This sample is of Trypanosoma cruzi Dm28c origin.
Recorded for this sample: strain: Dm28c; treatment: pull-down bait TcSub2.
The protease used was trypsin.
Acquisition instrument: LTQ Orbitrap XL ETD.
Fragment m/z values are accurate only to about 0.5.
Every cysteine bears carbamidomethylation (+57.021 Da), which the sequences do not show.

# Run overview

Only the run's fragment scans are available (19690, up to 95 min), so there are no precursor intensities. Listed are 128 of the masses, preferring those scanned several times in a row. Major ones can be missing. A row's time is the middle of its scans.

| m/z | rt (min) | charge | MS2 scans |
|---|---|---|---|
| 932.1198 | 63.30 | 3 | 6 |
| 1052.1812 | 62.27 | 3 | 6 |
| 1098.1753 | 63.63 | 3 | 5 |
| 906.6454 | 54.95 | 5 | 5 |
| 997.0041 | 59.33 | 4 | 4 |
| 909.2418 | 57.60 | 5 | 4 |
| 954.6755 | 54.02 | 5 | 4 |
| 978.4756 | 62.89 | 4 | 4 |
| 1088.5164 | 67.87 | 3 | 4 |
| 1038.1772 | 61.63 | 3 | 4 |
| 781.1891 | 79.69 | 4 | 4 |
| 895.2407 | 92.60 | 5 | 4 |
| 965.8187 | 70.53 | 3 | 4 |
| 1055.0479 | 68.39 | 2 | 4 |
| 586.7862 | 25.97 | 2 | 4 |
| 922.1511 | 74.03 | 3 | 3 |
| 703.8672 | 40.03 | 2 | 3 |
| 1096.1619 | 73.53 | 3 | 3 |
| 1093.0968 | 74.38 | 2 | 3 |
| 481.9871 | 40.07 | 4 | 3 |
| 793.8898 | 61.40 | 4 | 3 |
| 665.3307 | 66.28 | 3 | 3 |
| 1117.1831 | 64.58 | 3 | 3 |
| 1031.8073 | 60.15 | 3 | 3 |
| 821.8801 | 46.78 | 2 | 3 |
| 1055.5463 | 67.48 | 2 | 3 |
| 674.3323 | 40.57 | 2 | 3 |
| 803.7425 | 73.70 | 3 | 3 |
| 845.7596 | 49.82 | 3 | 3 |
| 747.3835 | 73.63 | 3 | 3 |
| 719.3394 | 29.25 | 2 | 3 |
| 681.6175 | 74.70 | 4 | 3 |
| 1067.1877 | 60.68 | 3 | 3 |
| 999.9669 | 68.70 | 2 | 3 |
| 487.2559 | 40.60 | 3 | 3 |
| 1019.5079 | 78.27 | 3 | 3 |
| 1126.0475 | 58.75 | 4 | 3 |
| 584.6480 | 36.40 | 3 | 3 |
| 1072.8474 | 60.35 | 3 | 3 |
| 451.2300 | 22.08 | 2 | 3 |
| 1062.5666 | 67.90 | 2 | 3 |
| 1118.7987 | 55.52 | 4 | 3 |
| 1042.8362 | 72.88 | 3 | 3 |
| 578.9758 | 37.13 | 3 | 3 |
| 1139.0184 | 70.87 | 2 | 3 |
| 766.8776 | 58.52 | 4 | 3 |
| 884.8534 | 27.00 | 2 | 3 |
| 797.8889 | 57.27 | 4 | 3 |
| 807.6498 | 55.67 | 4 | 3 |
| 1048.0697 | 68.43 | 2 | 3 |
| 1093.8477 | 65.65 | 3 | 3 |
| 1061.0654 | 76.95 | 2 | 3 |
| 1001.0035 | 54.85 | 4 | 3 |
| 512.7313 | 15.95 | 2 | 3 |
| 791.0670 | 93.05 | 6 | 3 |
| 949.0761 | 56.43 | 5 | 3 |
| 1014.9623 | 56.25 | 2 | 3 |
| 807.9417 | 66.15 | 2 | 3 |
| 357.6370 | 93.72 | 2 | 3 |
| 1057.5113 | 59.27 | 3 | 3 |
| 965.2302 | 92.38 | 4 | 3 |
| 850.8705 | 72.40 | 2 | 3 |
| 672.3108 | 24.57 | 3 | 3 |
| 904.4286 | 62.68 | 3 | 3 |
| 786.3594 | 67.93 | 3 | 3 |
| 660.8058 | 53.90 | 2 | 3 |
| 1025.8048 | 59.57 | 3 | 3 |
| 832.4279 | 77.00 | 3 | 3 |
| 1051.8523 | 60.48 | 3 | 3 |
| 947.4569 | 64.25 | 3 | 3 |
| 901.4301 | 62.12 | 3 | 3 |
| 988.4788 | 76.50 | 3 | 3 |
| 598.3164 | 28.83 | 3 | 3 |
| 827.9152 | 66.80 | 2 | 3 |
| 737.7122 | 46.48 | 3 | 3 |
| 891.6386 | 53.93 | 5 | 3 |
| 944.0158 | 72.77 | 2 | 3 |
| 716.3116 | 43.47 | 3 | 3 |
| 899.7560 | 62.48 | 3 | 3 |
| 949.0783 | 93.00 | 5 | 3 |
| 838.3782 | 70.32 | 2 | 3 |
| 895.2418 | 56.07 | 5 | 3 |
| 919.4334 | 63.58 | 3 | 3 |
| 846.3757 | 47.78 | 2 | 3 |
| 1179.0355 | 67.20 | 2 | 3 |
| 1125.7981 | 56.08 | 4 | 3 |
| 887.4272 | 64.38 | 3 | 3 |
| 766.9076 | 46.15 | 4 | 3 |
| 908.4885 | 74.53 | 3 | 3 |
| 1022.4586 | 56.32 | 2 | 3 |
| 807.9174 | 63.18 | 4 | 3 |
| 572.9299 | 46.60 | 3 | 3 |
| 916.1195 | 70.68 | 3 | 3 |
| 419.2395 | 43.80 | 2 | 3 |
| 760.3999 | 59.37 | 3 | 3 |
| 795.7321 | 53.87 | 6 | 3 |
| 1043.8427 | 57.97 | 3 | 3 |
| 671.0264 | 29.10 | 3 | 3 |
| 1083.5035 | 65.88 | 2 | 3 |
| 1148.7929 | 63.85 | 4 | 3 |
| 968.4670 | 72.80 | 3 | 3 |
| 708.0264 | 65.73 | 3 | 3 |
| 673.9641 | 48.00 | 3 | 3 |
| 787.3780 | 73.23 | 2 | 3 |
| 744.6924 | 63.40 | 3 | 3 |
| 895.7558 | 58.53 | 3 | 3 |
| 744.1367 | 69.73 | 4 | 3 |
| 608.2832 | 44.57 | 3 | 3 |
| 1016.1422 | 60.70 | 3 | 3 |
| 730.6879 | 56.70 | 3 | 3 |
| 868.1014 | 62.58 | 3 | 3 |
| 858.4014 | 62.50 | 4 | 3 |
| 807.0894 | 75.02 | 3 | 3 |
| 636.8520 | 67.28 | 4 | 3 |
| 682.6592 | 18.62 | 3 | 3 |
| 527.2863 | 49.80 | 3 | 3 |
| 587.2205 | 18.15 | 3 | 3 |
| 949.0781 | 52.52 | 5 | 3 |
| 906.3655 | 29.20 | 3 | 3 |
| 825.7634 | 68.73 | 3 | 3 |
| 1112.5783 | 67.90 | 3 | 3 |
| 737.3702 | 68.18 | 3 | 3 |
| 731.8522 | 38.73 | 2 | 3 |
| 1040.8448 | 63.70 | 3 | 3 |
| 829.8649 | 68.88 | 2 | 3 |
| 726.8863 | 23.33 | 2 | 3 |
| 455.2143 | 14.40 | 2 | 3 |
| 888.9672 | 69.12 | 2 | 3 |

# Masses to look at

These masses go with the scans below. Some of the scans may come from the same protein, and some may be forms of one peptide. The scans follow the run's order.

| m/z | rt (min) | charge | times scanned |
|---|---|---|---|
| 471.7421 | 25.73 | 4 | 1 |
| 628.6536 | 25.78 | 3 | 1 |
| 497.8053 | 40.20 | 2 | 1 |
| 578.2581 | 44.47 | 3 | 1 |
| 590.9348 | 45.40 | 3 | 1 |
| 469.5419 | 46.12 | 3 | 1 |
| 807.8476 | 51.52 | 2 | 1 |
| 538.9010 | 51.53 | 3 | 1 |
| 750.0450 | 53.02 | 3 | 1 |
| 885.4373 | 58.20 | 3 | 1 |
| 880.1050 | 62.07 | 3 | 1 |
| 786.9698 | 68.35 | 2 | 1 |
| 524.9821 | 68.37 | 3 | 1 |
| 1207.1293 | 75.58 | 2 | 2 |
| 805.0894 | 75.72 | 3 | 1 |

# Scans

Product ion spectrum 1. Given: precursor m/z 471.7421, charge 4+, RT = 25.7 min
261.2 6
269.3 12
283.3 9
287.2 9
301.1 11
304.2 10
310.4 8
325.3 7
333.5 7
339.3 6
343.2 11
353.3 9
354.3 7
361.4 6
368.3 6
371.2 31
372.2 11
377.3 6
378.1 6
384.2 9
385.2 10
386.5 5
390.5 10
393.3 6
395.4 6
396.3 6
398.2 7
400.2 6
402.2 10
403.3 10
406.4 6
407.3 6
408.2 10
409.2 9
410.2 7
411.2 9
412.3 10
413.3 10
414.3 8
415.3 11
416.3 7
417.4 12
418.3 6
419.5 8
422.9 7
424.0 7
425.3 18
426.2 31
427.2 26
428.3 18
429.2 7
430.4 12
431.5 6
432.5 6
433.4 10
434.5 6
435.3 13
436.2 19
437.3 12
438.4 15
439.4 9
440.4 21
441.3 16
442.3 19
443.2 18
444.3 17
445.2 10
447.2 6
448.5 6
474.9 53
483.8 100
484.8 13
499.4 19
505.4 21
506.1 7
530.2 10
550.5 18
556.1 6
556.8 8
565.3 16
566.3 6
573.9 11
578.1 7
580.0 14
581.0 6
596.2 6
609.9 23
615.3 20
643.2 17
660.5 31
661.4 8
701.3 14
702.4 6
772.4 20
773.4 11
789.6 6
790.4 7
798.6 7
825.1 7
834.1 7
Peak annotations: 447.2 y5, 615.3 y7 +PA, 609.9 y12++, 660.5 y13++ +T, 371.2 b3 +RVD, 565.3 b5 +GH, 283.3 b5++, 426.2 b8++ +TGQ, 483.8 b9++ +D, 411.2 b4-NH3, 474.9 b9-H2O++, 343.2 a3, 372.2 b3 13C, 566.3 b5 13C
Interpretation: RVDGHTGQDFRPATGAAK
Est. probability: 0.99

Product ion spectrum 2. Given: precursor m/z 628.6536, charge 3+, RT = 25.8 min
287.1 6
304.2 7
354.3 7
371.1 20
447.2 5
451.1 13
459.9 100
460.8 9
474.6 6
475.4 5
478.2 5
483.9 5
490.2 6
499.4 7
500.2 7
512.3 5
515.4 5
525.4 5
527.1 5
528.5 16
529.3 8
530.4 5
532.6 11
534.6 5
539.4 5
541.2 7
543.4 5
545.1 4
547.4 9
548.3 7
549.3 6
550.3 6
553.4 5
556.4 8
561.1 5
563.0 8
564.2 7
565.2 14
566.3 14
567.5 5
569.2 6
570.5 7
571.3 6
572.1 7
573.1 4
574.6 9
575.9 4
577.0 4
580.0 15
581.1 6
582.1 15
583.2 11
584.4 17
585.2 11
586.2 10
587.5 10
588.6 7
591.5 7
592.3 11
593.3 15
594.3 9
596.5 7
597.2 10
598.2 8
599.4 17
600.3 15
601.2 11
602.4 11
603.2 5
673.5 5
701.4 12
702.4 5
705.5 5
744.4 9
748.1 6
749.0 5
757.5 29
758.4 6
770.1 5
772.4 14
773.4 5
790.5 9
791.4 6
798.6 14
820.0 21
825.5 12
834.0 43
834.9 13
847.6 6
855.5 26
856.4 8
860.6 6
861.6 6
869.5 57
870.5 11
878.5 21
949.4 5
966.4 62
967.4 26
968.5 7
Same neutral mass as scan 1, at another charge and at about the same time. Shared peaks include scan 1's b3, b5 and y5.
Peak annotations: 447.2 y5, 459.9 y9++, 757.5 y15++, 371.1 b3 +RVD, 565.2 b5 +GH, 966.4 b9, 798.6 b15++, 834.0 b16++ +A, 869.5 b17++ +A, 597.2 y7-H2O, 967.4 b9 13C
Interpretation: RVDGHTGQDFRPATGAAK
Est. probability: 0.99

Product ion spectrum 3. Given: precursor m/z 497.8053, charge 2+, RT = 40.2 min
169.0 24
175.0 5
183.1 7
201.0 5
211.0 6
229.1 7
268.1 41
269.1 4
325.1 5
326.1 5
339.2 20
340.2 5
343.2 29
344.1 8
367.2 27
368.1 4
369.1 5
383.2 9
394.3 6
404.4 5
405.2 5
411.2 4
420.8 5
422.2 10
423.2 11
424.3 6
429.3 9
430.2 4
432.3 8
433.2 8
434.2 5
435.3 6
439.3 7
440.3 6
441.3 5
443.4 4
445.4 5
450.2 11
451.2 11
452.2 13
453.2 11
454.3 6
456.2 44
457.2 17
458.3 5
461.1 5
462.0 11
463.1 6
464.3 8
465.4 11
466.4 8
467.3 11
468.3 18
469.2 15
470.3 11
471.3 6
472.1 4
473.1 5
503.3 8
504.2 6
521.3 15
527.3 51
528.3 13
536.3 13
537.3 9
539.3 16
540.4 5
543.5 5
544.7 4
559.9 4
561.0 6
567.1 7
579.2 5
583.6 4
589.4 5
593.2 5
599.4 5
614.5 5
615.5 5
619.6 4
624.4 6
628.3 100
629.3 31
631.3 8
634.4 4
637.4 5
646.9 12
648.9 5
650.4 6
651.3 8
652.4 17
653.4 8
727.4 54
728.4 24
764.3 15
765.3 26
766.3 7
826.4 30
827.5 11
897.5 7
Peak annotations: 175.0 y1 +R, 343.2 y3 +PA, 456.2 y4 +L, 527.3 y5 +A, 628.3 y6 +T, 727.4 y7 +V, 826.4 y8 +V, 897.5 y9 +A, 169.0 b2 +PA, 268.1 b3 +V, 367.2 b4 +V, 468.3 b5 +T, 539.3 b6 +A, 652.4 b7 +L, 229.1 y2-NH3, 325.1 y3-H2O, 439.3 y4-NH3, 450.2 b5-H2O, 521.3 b6-H2O, 634.4 b7-H2O, 339.2 a4, 368.1 b4 13C, 457.2 y4 13C, 528.3 y5 13C, 540.4 b6 13C, 629.3 y6 13C, 653.4 b7 13C, 728.4 y7 13C, 827.5 y8 13C
Interpretation: PAVVTALPAR
Est. probability: 0.99

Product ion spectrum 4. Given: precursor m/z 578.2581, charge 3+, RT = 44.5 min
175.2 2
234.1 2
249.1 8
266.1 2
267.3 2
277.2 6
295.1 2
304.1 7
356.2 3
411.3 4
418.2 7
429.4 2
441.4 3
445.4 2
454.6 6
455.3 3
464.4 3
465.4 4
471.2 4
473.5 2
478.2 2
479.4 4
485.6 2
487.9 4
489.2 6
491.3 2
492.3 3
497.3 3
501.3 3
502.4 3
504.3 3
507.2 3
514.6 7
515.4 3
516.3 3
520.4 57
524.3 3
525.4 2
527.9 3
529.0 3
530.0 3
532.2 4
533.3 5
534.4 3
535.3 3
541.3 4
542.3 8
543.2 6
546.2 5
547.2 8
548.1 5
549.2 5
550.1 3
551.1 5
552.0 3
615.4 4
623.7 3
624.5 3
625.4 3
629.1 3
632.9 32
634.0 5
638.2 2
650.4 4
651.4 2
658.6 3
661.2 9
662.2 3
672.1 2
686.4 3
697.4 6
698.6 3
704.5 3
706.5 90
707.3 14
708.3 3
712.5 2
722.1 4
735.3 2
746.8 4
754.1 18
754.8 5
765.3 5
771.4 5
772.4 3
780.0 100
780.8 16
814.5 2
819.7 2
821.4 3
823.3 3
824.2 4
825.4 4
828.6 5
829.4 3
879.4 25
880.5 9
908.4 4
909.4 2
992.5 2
Peak annotations: 418.2 y3 +QDR, 661.2 y5 +DQ, 821.4 y6 +C, 908.4 y7 +S, 632.9 y10++ +DKI, 706.5 y11++ +F, 520.4 y12+++ +F, 825.4 b7, 780.0 y12++ or b13++, 662.2 y5 13C, 909.4 y7 13C
Interpretation: SSFFDKISCDQQDR
Est. probability: 0.99

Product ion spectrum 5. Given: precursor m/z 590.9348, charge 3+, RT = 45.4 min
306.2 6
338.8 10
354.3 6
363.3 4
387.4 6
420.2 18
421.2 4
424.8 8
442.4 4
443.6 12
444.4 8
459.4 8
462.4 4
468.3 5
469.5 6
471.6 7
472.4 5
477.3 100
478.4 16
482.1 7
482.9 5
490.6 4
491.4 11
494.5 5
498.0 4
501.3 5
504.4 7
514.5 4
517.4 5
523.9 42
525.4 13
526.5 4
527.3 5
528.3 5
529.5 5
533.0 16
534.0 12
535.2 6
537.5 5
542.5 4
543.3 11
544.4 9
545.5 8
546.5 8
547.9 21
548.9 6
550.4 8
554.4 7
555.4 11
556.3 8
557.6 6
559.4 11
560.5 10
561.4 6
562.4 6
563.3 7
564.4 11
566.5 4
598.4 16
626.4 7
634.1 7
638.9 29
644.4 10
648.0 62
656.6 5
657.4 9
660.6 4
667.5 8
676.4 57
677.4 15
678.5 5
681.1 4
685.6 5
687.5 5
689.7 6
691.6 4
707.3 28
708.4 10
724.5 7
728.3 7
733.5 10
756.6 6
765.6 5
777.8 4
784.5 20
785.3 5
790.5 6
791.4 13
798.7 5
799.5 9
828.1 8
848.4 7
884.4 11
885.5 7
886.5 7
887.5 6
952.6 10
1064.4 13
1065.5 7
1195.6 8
Peak annotations: 306.2 y2 +MR, 420.2 y3 +N, 477.3 y4 +G, 707.3 y6 +MV, 462.4 y8++ +SE, 564.4 y10++ +FG, 543.3 b5, 644.4 b6 +T, 791.4 b7 +F, 848.4 b8 +G, 1064.4 b10 +SE, 533.0 b10++, 1195.6 b11 +M, 598.4 b11++, 648.0 b12++ +V, 676.4 b13++ +G, 733.5 b14++ +N, 555.4 y10-H2O++, 523.9 b10-H2O++, 638.9 b12-H2O++, 421.2 y3 13C, 478.4 y4 13C, 708.4 y6 13C, 1065.5 b10 13C
Interpretation: RADAETFGSEMVGNMR
Est. probability: 0.99

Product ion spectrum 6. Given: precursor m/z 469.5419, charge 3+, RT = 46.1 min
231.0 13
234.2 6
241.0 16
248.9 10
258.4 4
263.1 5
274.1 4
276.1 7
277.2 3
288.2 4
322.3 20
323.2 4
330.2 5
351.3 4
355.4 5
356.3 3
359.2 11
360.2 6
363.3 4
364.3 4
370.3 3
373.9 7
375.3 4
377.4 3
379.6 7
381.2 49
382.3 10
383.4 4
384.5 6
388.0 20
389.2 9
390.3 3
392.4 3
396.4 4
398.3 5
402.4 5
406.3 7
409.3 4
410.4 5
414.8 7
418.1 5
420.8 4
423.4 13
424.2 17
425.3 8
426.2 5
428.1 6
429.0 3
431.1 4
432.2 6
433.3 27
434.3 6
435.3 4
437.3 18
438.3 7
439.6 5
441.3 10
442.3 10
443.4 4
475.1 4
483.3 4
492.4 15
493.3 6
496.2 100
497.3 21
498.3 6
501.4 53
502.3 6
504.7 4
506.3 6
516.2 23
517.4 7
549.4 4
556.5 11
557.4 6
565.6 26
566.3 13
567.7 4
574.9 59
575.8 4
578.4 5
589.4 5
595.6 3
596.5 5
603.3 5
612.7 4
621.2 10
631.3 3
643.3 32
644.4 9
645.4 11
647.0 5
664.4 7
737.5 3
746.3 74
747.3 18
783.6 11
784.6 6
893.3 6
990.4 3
Peak annotations: 234.2 y2 +SK, 381.2 y3 +F, 496.2 y4 +D, 248.9 y4++, 643.3 y5 +F, 322.3 y5++, 437.3 y7++ +DD, 501.4 y8++ +K, 574.9 y9++ +F, 492.4 y8-H2O++, 241.0 b2-H2O, 388.0 b3-H2O, 516.2 b4-H2O, 746.3 b6-H2O, 231.0 a2, 382.3 y3 13C, 497.3 y4 13C, 517.4 b4-H2O 13C, 644.4 y5 13C, 747.3 b6-H2O 13C
Interpretation: EEFKDDFDFSK
Est. probability: 0.99

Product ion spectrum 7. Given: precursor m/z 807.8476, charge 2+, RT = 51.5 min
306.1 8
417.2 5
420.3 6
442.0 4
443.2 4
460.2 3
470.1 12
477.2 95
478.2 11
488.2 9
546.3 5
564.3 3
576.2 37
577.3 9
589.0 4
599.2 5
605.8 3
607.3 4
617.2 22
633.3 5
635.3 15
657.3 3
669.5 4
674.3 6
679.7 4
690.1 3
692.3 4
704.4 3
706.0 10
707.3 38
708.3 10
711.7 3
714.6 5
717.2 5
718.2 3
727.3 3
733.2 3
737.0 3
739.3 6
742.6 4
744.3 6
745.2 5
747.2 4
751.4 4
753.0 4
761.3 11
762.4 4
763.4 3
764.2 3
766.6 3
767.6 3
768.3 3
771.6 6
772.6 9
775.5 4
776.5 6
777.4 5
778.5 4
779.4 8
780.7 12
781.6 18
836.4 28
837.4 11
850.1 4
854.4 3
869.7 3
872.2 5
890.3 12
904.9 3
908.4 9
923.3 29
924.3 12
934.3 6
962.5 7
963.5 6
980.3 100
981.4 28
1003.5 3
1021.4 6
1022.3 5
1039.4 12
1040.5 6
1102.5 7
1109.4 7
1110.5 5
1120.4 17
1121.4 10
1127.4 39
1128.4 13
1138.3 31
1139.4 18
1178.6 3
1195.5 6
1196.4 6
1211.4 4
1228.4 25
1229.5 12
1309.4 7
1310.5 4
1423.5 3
Against scan 5, this peptide measures about 156.10 Da lighter. The peaks in common include that scan's y2, y4 and y6. Shifted by that mass: scan 5's b6 to 488.2 (b5 here), b7 to 635.3 (b6 here), b8 to 692.3 (b7 here), b10 to 908.4 (b9 here), b11 to 1039.4 (b10 here).
Peak annotations: 306.1 y2 +MR, 477.2 y4 +GN, 576.2 y5 +V, 707.3 y6 +M, 836.4 y7 +E, 923.3 y8 +S, 980.3 y9 +G, 1127.4 y10 +F, 1228.4 y11 +T, 772.6 y14++ +DAE, 488.2 b5, 635.3 b6 +F, 692.3 b7 +G, 779.4 b8 +S, 908.4 b9 +E, 1039.4 b10 +M, 1138.3 b11 +V, 1195.5 b12 +G, 1309.4 b13 +N, 1109.4 y10-H2O, 1211.4 y11-NH3, 470.1 b5-H2O, 617.2 b6-H2O, 761.3 b8-H2O, 890.3 b9-H2O, 1021.4 b10-H2O, 1120.4 b11-H2O, 1423.5 b14-NH3, 607.3 a6, 478.2 y4 13C, 577.3 y5 13C, 708.3 y6 13C, 762.4 b8-H2O 13C, 837.4 y7 13C, 924.3 y8 13C, 981.4 y9 13C, 1022.3 b10-H2O 13C, 1040.5 b10 13C, 1121.4 b11-H2O 13C, 1128.4 y10 13C, 1139.4 b11 13C, 1196.4 b12 13C, 1229.5 y11 13C, 1310.5 b13 13C
Interpretation: ADAETFGSEMVGNMR
Est. probability: 0.99

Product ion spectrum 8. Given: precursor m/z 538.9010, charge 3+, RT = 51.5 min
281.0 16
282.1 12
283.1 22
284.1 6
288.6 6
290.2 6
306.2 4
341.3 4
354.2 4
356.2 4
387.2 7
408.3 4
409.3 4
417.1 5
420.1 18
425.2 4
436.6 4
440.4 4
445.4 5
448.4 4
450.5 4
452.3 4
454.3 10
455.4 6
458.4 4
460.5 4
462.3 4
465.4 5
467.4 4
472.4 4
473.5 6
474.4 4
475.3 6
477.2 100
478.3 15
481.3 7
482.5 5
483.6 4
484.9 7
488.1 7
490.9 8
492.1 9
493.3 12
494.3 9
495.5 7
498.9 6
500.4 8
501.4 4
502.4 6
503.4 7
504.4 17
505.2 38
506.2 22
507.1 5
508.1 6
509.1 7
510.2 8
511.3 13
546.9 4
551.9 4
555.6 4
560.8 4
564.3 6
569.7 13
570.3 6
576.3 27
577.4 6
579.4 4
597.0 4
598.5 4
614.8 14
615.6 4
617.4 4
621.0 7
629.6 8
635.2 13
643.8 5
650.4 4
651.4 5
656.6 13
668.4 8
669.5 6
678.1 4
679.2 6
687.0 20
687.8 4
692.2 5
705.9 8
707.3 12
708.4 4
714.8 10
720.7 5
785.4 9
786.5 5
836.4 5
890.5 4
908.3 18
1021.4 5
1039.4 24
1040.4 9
Same neutral mass as scan 7, at another charge and at about the same time. The peaks in common include scan 7's b7, b9, b10, y2, y4, y5, y6 and y7.
Peak annotations: 306.2 y2 +MR, 420.1 y3 +N, 477.2 y4 +G, 576.3 y5 +V, 707.3 y6 +M, 836.4 y7 +E, 614.8 y11++, 714.8 y13++ +AE, 387.2 b4, 488.1 b5 +T, 635.2 b6 +F, 692.2 b7 +G, 908.3 b9 +SE, 1039.4 b10 +M, 569.7 b11++ +V, 511.3 b10-H2O++, 478.3 y4 13C, 577.4 y5 13C, 708.4 y6 13C, 1040.4 b10 13C
Interpretation: ADAETFGSEMVGNMR
Est. probability: 0.99

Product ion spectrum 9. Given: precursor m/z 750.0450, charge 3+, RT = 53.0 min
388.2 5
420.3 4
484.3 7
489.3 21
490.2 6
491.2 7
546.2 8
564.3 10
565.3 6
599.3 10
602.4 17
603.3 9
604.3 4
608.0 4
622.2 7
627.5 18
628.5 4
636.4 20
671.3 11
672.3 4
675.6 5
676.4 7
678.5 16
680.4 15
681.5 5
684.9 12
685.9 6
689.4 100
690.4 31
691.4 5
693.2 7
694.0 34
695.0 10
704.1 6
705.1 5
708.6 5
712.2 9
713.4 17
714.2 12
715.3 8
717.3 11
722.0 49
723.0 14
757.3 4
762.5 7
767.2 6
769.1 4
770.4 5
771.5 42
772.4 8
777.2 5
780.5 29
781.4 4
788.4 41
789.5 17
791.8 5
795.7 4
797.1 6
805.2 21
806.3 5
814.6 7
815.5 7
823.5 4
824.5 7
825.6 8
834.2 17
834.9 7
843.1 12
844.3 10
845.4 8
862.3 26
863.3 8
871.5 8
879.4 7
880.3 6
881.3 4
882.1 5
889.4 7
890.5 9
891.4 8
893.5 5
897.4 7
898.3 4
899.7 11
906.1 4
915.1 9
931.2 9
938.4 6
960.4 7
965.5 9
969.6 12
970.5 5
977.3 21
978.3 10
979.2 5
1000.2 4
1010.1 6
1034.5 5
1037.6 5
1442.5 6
Peak annotations: 388.2 y3 +NVR, 489.3 y4 +T, 602.4 y5 +L, 689.4 y6 +S, 788.4 y7 +V, 889.4 y8 +T, 608.0 y11++ +PNN, 636.4 y12++ +G, 694.0 y13++ +D, 843.1 y16++ +GQI, 899.7 y17++ +L, 564.3 b5, 862.3 b8 +GQI, 977.3 b9 +D, 1034.5 b10 +G, 680.4 b13++ +PNN, 780.5 b15++ +TV, 931.2 b18++ +SLT, 1037.6 b20++ +NV, 770.4 y7-H2O, 627.5 y12-H2O++, 684.9 y13-H2O++, 890.5 y17-H2O++, 969.6 y19-H2O++, 546.2 b5-H2O, 960.4 b9-NH3, 722.0 b14-H2O++, 771.5 b15-H2O++, 671.3 b13-H2O++ or y6-H2O, 490.2 y4 13C, 690.4 y6 13C, 789.5 y7 13C, 863.3 b8 13C, 978.3 b9 13C
Interpretation: YEGTLGQIDGPNNTVSLTNVR
Est. probability: 0.99

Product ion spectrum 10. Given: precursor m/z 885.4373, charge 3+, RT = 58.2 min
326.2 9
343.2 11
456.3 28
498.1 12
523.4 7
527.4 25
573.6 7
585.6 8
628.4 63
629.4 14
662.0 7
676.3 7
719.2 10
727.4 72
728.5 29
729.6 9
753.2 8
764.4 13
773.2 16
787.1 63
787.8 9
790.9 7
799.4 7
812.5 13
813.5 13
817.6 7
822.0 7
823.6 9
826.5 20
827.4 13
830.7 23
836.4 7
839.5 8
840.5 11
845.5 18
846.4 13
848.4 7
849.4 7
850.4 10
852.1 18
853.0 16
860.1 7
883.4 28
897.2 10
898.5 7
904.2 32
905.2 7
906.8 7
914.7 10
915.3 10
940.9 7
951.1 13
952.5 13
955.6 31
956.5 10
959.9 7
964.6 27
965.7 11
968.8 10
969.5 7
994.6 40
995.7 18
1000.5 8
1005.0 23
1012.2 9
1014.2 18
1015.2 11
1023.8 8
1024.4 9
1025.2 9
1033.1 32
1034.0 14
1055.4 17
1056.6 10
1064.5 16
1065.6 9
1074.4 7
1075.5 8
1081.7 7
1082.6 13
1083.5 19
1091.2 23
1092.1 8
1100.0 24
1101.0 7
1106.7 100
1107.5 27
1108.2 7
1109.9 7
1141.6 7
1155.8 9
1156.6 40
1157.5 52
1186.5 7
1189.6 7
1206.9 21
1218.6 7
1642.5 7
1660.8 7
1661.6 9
Relative to scan 3, this peptide measures about 1659.69 Da heavier. Shared peaks include scan 3's y3, y4, y5, y6, y7 and y8.
Peak annotations: 343.2 y3 +PAR, 456.3 y4 +L, 527.4 y5 +A, 628.4 y6 +T, 727.4 y7 +V, 826.5 y8 +V, 994.6 y10 +PA, 498.1 y10++, 787.1 y15++, 904.2 y17++ +PH, 968.8 y18++ +E, 1033.1 y19++ +E, 1106.7 y20++ +F, 1206.9 y22++ +TV, 848.4 b7, 1082.6 b9 +PH, 773.2 b13++, 1660.8 b14 +D, 964.6 b17++ +PAV, 1014.2 b18++ +V, 1100.0 b20++ +TA, 764.4 b13-H2O++, 822.0 b14-H2O++, 955.6 b17-H2O++, 1005.0 b18-H2O++, 1091.2 b20-H2O++, 326.2 b3-H2O or y3-NH3, 1064.5 b19++ or b9-H2O, 629.4 y6 13C, 728.5 y7 13C, 827.4 y8 13C, 995.7 y10 13C, 1661.6 b14 13C
Interpretation: ELTVFEEPHNAM[+15.9949]MDPAVVTALPAR
Est. probability: 0.65
Runners-up: ELTVFEEPHNAMM[+15.9949]DPAVVTALPAR, probability 0.35

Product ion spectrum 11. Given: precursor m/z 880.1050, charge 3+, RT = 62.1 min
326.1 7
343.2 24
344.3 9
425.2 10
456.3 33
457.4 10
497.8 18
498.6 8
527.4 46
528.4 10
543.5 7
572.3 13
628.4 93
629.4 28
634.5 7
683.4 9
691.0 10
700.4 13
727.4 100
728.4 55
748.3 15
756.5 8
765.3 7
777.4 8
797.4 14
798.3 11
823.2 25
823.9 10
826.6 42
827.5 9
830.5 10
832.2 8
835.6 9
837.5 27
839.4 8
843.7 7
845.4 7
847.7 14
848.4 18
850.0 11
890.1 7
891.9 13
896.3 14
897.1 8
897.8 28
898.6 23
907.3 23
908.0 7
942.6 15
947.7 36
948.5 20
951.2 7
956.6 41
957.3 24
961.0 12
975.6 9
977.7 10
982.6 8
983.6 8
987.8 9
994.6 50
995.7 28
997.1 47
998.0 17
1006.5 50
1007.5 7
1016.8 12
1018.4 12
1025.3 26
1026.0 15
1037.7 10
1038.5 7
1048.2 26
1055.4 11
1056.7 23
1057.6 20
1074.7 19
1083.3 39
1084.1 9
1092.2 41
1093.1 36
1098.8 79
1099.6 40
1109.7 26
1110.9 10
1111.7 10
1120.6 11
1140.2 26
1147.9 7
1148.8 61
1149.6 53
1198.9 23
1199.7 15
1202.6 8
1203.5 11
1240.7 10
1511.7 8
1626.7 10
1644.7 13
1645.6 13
Relative to scan 3, this peptide measures about 1643.70 Da heavier. Shared peaks include that scan's y3, y4, y5, y6, y7 and y8.
Peak annotations: 343.2 y3 +PAR, 456.3 y4 +L, 527.4 y5 +A, 628.4 y6 +T, 727.4 y7 +V, 826.6 y8 +V, 994.6 y10 +PA, 1109.7 y11 +D, 1240.7 y12 +M, 847.7 y16++, 896.3 y17++ +P, 961.0 y18++ +E, 1025.3 y19++ +E, 1098.8 y20++ +F, 1198.9 y22++ +TV, 837.5 y23+++ +L, 848.4 b7, 634.5 b11++, 765.3 b13++ +MM, 1644.7 b14 +D, 823.2 b14++, 907.3 b16++ +PA, 956.6 b17++ +V, 1056.7 b19++ +VT, 1092.2 b20++ +A, 1148.8 b21++ +L, 425.2 b4-H2O, 572.3 b5-H2O, 691.0 b12-H2O++, 1511.7 b13-H2O, 756.5 b13-H2O++, 947.7 b17-H2O++, 997.1 b18-H2O++, 457.4 y4 13C, 528.4 y5 13C, 629.4 y6 13C, 728.4 y7 13C, 827.5 y8 13C, 995.7 y10 13C, 1110.9 y11 13C, 1645.6 b14 13C
Interpretation: ELTVFEEPHNAMMDPAVVTALPAR
Est. probability: 0.99

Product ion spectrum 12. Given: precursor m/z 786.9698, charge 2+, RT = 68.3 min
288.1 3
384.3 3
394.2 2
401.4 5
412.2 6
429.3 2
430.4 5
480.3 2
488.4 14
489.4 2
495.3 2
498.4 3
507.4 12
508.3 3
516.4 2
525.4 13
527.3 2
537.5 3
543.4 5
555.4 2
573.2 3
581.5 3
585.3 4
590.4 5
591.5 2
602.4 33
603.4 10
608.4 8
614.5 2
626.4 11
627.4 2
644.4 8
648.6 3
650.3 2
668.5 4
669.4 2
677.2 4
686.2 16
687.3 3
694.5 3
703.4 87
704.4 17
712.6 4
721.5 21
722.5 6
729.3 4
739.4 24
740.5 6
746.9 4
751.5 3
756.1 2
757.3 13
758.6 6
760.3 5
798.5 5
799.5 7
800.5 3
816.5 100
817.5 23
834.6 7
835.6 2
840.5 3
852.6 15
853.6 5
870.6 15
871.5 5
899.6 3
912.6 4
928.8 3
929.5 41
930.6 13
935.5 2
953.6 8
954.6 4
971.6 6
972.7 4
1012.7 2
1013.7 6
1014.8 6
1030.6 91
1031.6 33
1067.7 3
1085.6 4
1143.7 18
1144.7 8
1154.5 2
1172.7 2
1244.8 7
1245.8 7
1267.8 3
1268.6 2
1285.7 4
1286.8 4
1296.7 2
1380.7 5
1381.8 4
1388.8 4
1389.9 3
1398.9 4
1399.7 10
Peak annotations: 288.1 y2 +IR, 401.4 y3 +L, 488.4 y4 +S, 602.4 y5 +N, 703.4 y6 +T, 816.5 y7 +I, 929.5 y8 +L, 1030.6 y9 +T, 1143.7 y10 +I, 1244.8 y11 +T, 1388.8 y13 +GS, 430.4 b5, 543.4 b6 +I, 644.4 b7 +T, 870.6 b9 +LI, 971.6 b10 +T, 1085.6 b11 +N, 1172.7 b12 +S, 1285.7 b13 +L, 1398.9 b14 +I, 384.3 y3-NH3, 585.3 y5-NH3, 798.5 y7-H2O, 799.5 y7-NH3, 912.6 y8-NH3, 1012.7 y9-H2O, 412.2 b5-H2O, 525.4 b6-H2O, 626.4 b7-H2O, 739.4 b8-H2O, 852.6 b9-H2O, 953.6 b10-H2O, 1067.7 b11-H2O, 1267.8 b13-H2O, 1380.7 b14-H2O, 489.4 y4 13C, 603.4 y5 13C, 627.4 b7-H2O 13C, 704.4 y6 13C, 740.5 b8-H2O 13C, 800.5 y7-NH3 13C, 817.5 y7 13C, 853.6 b9-H2O 13C, 871.5 b9 13C, 930.6 y8 13C, 954.6 b10-H2O 13C, 972.7 b10 13C, 1031.6 y9 13C, 1245.8 y11 13C, 1389.9 y13 13C
Interpretation: AIGSTITLITNSLIR
Est. probability: 0.99

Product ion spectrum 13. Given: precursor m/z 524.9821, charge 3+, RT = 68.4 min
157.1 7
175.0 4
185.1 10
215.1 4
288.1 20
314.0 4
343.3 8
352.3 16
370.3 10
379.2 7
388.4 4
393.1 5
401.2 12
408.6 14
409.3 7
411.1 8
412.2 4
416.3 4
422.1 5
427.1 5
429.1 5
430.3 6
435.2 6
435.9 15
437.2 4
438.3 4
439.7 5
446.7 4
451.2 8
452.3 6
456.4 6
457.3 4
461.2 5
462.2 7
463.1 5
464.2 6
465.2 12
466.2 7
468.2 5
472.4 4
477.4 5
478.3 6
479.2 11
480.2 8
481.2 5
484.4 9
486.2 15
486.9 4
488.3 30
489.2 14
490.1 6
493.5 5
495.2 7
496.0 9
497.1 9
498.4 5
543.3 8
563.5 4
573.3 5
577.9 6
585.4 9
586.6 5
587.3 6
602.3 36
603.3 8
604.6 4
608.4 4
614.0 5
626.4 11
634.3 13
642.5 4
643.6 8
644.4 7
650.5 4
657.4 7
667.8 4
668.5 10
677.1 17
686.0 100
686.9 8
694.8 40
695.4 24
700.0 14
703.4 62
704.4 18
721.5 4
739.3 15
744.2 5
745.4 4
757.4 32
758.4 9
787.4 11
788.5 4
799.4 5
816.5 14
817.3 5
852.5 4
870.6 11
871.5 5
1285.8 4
The same neutral mass as scan 12, in a different charge state and at about the same time. Shared peaks include that scan's b9, b13, y2, y3, y4, y5, y6 and y7.
Peak annotations: 175.0 y1 +R, 288.1 y2 +I, 401.2 y3 +L, 488.3 y4 +S, 602.3 y5 +N, 703.4 y6 +T, 352.3 y6++, 816.5 y7 +I, 408.6 y7++, 465.2 y8++ +L, 694.8 y13++, 185.1 b2 +AI, 430.3 b5 +GST, 757.4 b8 +ITL, 379.2 b8++, 870.6 b9 +I, 435.9 b9++, 486.2 b10++ +T, 1285.8 b13 +NSL, 643.6 b13++, 700.0 b14++ +I, 686.0 y13-H2O++, 370.3 b8-H2O++, 852.5 b9-H2O, 634.3 b13-H2O++, 543.3 b6 or b11++, 603.3 y5 13C, 704.4 y6 13C, 758.4 b8 13C, 817.3 y7 13C, 871.5 b9 13C
Interpretation: AIGSTITLITNSLIR
Est. probability: 0.99

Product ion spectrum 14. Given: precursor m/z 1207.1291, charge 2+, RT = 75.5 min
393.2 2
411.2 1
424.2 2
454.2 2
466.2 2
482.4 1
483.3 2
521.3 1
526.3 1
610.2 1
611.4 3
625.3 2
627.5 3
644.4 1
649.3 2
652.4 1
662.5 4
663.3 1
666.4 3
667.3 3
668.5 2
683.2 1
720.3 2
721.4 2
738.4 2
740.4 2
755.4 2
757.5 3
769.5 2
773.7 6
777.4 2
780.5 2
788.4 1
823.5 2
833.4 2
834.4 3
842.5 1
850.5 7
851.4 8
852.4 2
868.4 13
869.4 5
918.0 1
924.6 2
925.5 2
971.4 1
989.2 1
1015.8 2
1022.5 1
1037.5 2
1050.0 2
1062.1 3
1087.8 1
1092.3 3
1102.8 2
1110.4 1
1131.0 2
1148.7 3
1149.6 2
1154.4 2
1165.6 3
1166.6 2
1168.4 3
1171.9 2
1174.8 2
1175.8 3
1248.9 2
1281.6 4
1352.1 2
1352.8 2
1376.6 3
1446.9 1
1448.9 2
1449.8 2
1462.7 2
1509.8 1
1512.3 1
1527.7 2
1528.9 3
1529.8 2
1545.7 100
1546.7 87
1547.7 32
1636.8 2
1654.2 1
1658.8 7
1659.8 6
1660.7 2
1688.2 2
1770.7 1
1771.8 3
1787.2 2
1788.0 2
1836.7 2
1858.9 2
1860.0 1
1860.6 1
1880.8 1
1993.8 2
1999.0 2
Peak annotations: 662.5 y5, 777.4 y6 +D, 924.6 y7 +F, 1165.6 y9 +QL, 1545.7 y13, 773.7 y13++, 1658.8 y14 +I, 627.5 b7, 755.4 b8 +Q, 868.4 b9 +I, 1376.6 b14, 1636.8 b16 +LF, 667.3 y11-H2O++, 1528.9 y13-NH3, 738.4 b8-NH3, 850.5 b9-H2O, 851.4 b9-NH3, 663.3 y5 13C, 852.4 b9-NH3 13C, 869.4 b9 13C, 1166.6 y9 13C, 1529.8 y13-NH3 13C, 1546.7 y13 13C, 1659.8 y14 13C
Interpretation: GQEAGLAQIPPADQLFDQIVFR
Est. probability: 0.99

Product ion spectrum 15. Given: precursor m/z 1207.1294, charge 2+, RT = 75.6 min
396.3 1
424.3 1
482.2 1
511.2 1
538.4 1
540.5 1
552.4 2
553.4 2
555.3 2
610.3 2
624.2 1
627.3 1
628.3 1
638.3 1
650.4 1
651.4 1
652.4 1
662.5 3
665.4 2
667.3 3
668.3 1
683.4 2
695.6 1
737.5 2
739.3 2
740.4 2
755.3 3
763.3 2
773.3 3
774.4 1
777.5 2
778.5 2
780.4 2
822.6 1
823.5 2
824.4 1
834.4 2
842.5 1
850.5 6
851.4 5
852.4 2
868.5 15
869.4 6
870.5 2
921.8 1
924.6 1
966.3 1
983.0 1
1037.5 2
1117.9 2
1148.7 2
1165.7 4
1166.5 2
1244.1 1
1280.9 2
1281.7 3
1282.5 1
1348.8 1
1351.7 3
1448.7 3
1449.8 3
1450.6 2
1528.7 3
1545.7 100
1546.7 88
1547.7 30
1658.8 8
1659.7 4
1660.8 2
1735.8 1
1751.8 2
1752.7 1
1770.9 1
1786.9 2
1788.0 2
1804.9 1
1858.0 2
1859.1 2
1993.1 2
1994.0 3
Same precursor as scan 14 and at about the same time. The peaks in common include that scan's b8, b9, y5, y9, y13, y13++ and y14.
Peak annotations: 662.5 y5, 1165.7 y9, 1280.9 y10 +D, 1351.7 y11 +A, 1448.7 y12 +P, 1545.7 y13 +P, 773.3 y13++, 1658.8 y14 +I, 1786.9 y15 +Q, 1858.0 y16 +A, 755.3 b8, 868.5 b9 +I, 1993.1 b19, 667.3 y11-H2O++, 1528.7 y13-NH3, 737.5 b8-H2O, 850.5 b9-H2O, 869.4 b9 13C, 1449.8 y12 13C, 1546.7 y13 13C, 1659.7 y14 13C, 1788.0 y15 13C, 1859.1 y16 13C, 1994.0 b19 13C
Interpretation: GQEAGLAQIPPADQLFDQIVFR
Est. probability: 0.99

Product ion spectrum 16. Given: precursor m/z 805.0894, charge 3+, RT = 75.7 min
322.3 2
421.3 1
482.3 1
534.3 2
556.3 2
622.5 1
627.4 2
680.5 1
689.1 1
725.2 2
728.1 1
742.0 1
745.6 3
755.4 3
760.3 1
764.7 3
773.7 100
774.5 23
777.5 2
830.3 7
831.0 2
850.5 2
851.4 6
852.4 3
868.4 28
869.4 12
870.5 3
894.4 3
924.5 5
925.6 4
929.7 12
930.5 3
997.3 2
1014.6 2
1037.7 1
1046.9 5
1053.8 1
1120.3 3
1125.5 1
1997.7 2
Same neutral mass as scan 15, in a different charge state and at about the same time. Recurring here: that scan's b8, b9 and y13++.
Peak annotations: 421.3 y3 +VFR, 534.3 y4 +I, 777.5 y6 +DQ, 924.5 y7 +F, 725.2 y12++, 773.7 y13++ +P, 830.3 y14++ +I, 894.4 y15++ +Q, 929.7 y16++ +A, 556.3 b6, 627.4 b7 +A, 755.4 b8 +Q, 868.4 b9 +I, 745.6 b15++, 997.3 b19++, 1120.3 b21++ +VF, 850.5 b9-H2O, 851.4 b9-NH3, 852.4 b9-NH3 13C, 869.4 b9 13C
Interpretation: GQEAGLAQIPPADQLFDQIVFR
Est. probability: 0.99

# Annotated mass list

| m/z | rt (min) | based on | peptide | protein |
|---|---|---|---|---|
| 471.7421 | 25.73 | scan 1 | RVDGHTGQDFRPATGAAK | Kinesin (V5BN65) |
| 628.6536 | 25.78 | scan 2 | RVDGHTGQDFRPATGAAK | Kinesin (V5BN65) |
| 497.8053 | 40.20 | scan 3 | PAVVTALPAR | Kinesin (V5BN65) |
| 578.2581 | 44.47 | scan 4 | SSFFDKISCDQQDR | Kinesin (V5BN65) |
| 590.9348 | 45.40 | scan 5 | RADAETFGSEMVGNMR | Kinesin (V5BN65) |
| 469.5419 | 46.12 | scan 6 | EEFKDDFDFSK | Kinesin (V5BN65) |
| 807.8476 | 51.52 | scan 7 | ADAETFGSEMVGNMR | Kinesin (V5BN65) |
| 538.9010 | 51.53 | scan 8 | ADAETFGSEMVGNMR | Kinesin (V5BN65) |
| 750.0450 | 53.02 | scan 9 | YEGTLGQIDGPNNTVSLTNVR | Kinesin (V5BN65) |
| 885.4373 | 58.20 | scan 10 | ELTVFEEPHNAM[+15.9949]MDPAVVTALPAR (site uncertain) | Kinesin (V5BN65) |
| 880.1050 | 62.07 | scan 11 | ELTVFEEPHNAMMDPAVVTALPAR | Kinesin (V5BN65) |
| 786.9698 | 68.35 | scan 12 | AIGSTITLITNSLIR | Kinesin (V5BN65) |
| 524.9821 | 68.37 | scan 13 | AIGSTITLITNSLIR | Kinesin (V5BN65) |
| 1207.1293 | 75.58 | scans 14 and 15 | GQEAGLAQIPPADQLFDQIVFR | Kinesin (V5BN65) |
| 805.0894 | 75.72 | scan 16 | GQEAGLAQIPPADQLFDQIVFR | Kinesin (V5BN65) |

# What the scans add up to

- Scans 1, 2, 3, 4, 5, 6, 7, 8, 9, 10, 11, 12, 13, 14, 15 and 16: 10 peptides of Kinesin (TCDM_02002, V5BN65). These scans cover residues 57-92, 100-121, 127-150, 211-239, 268-281 and 292-307 of its 324 residues.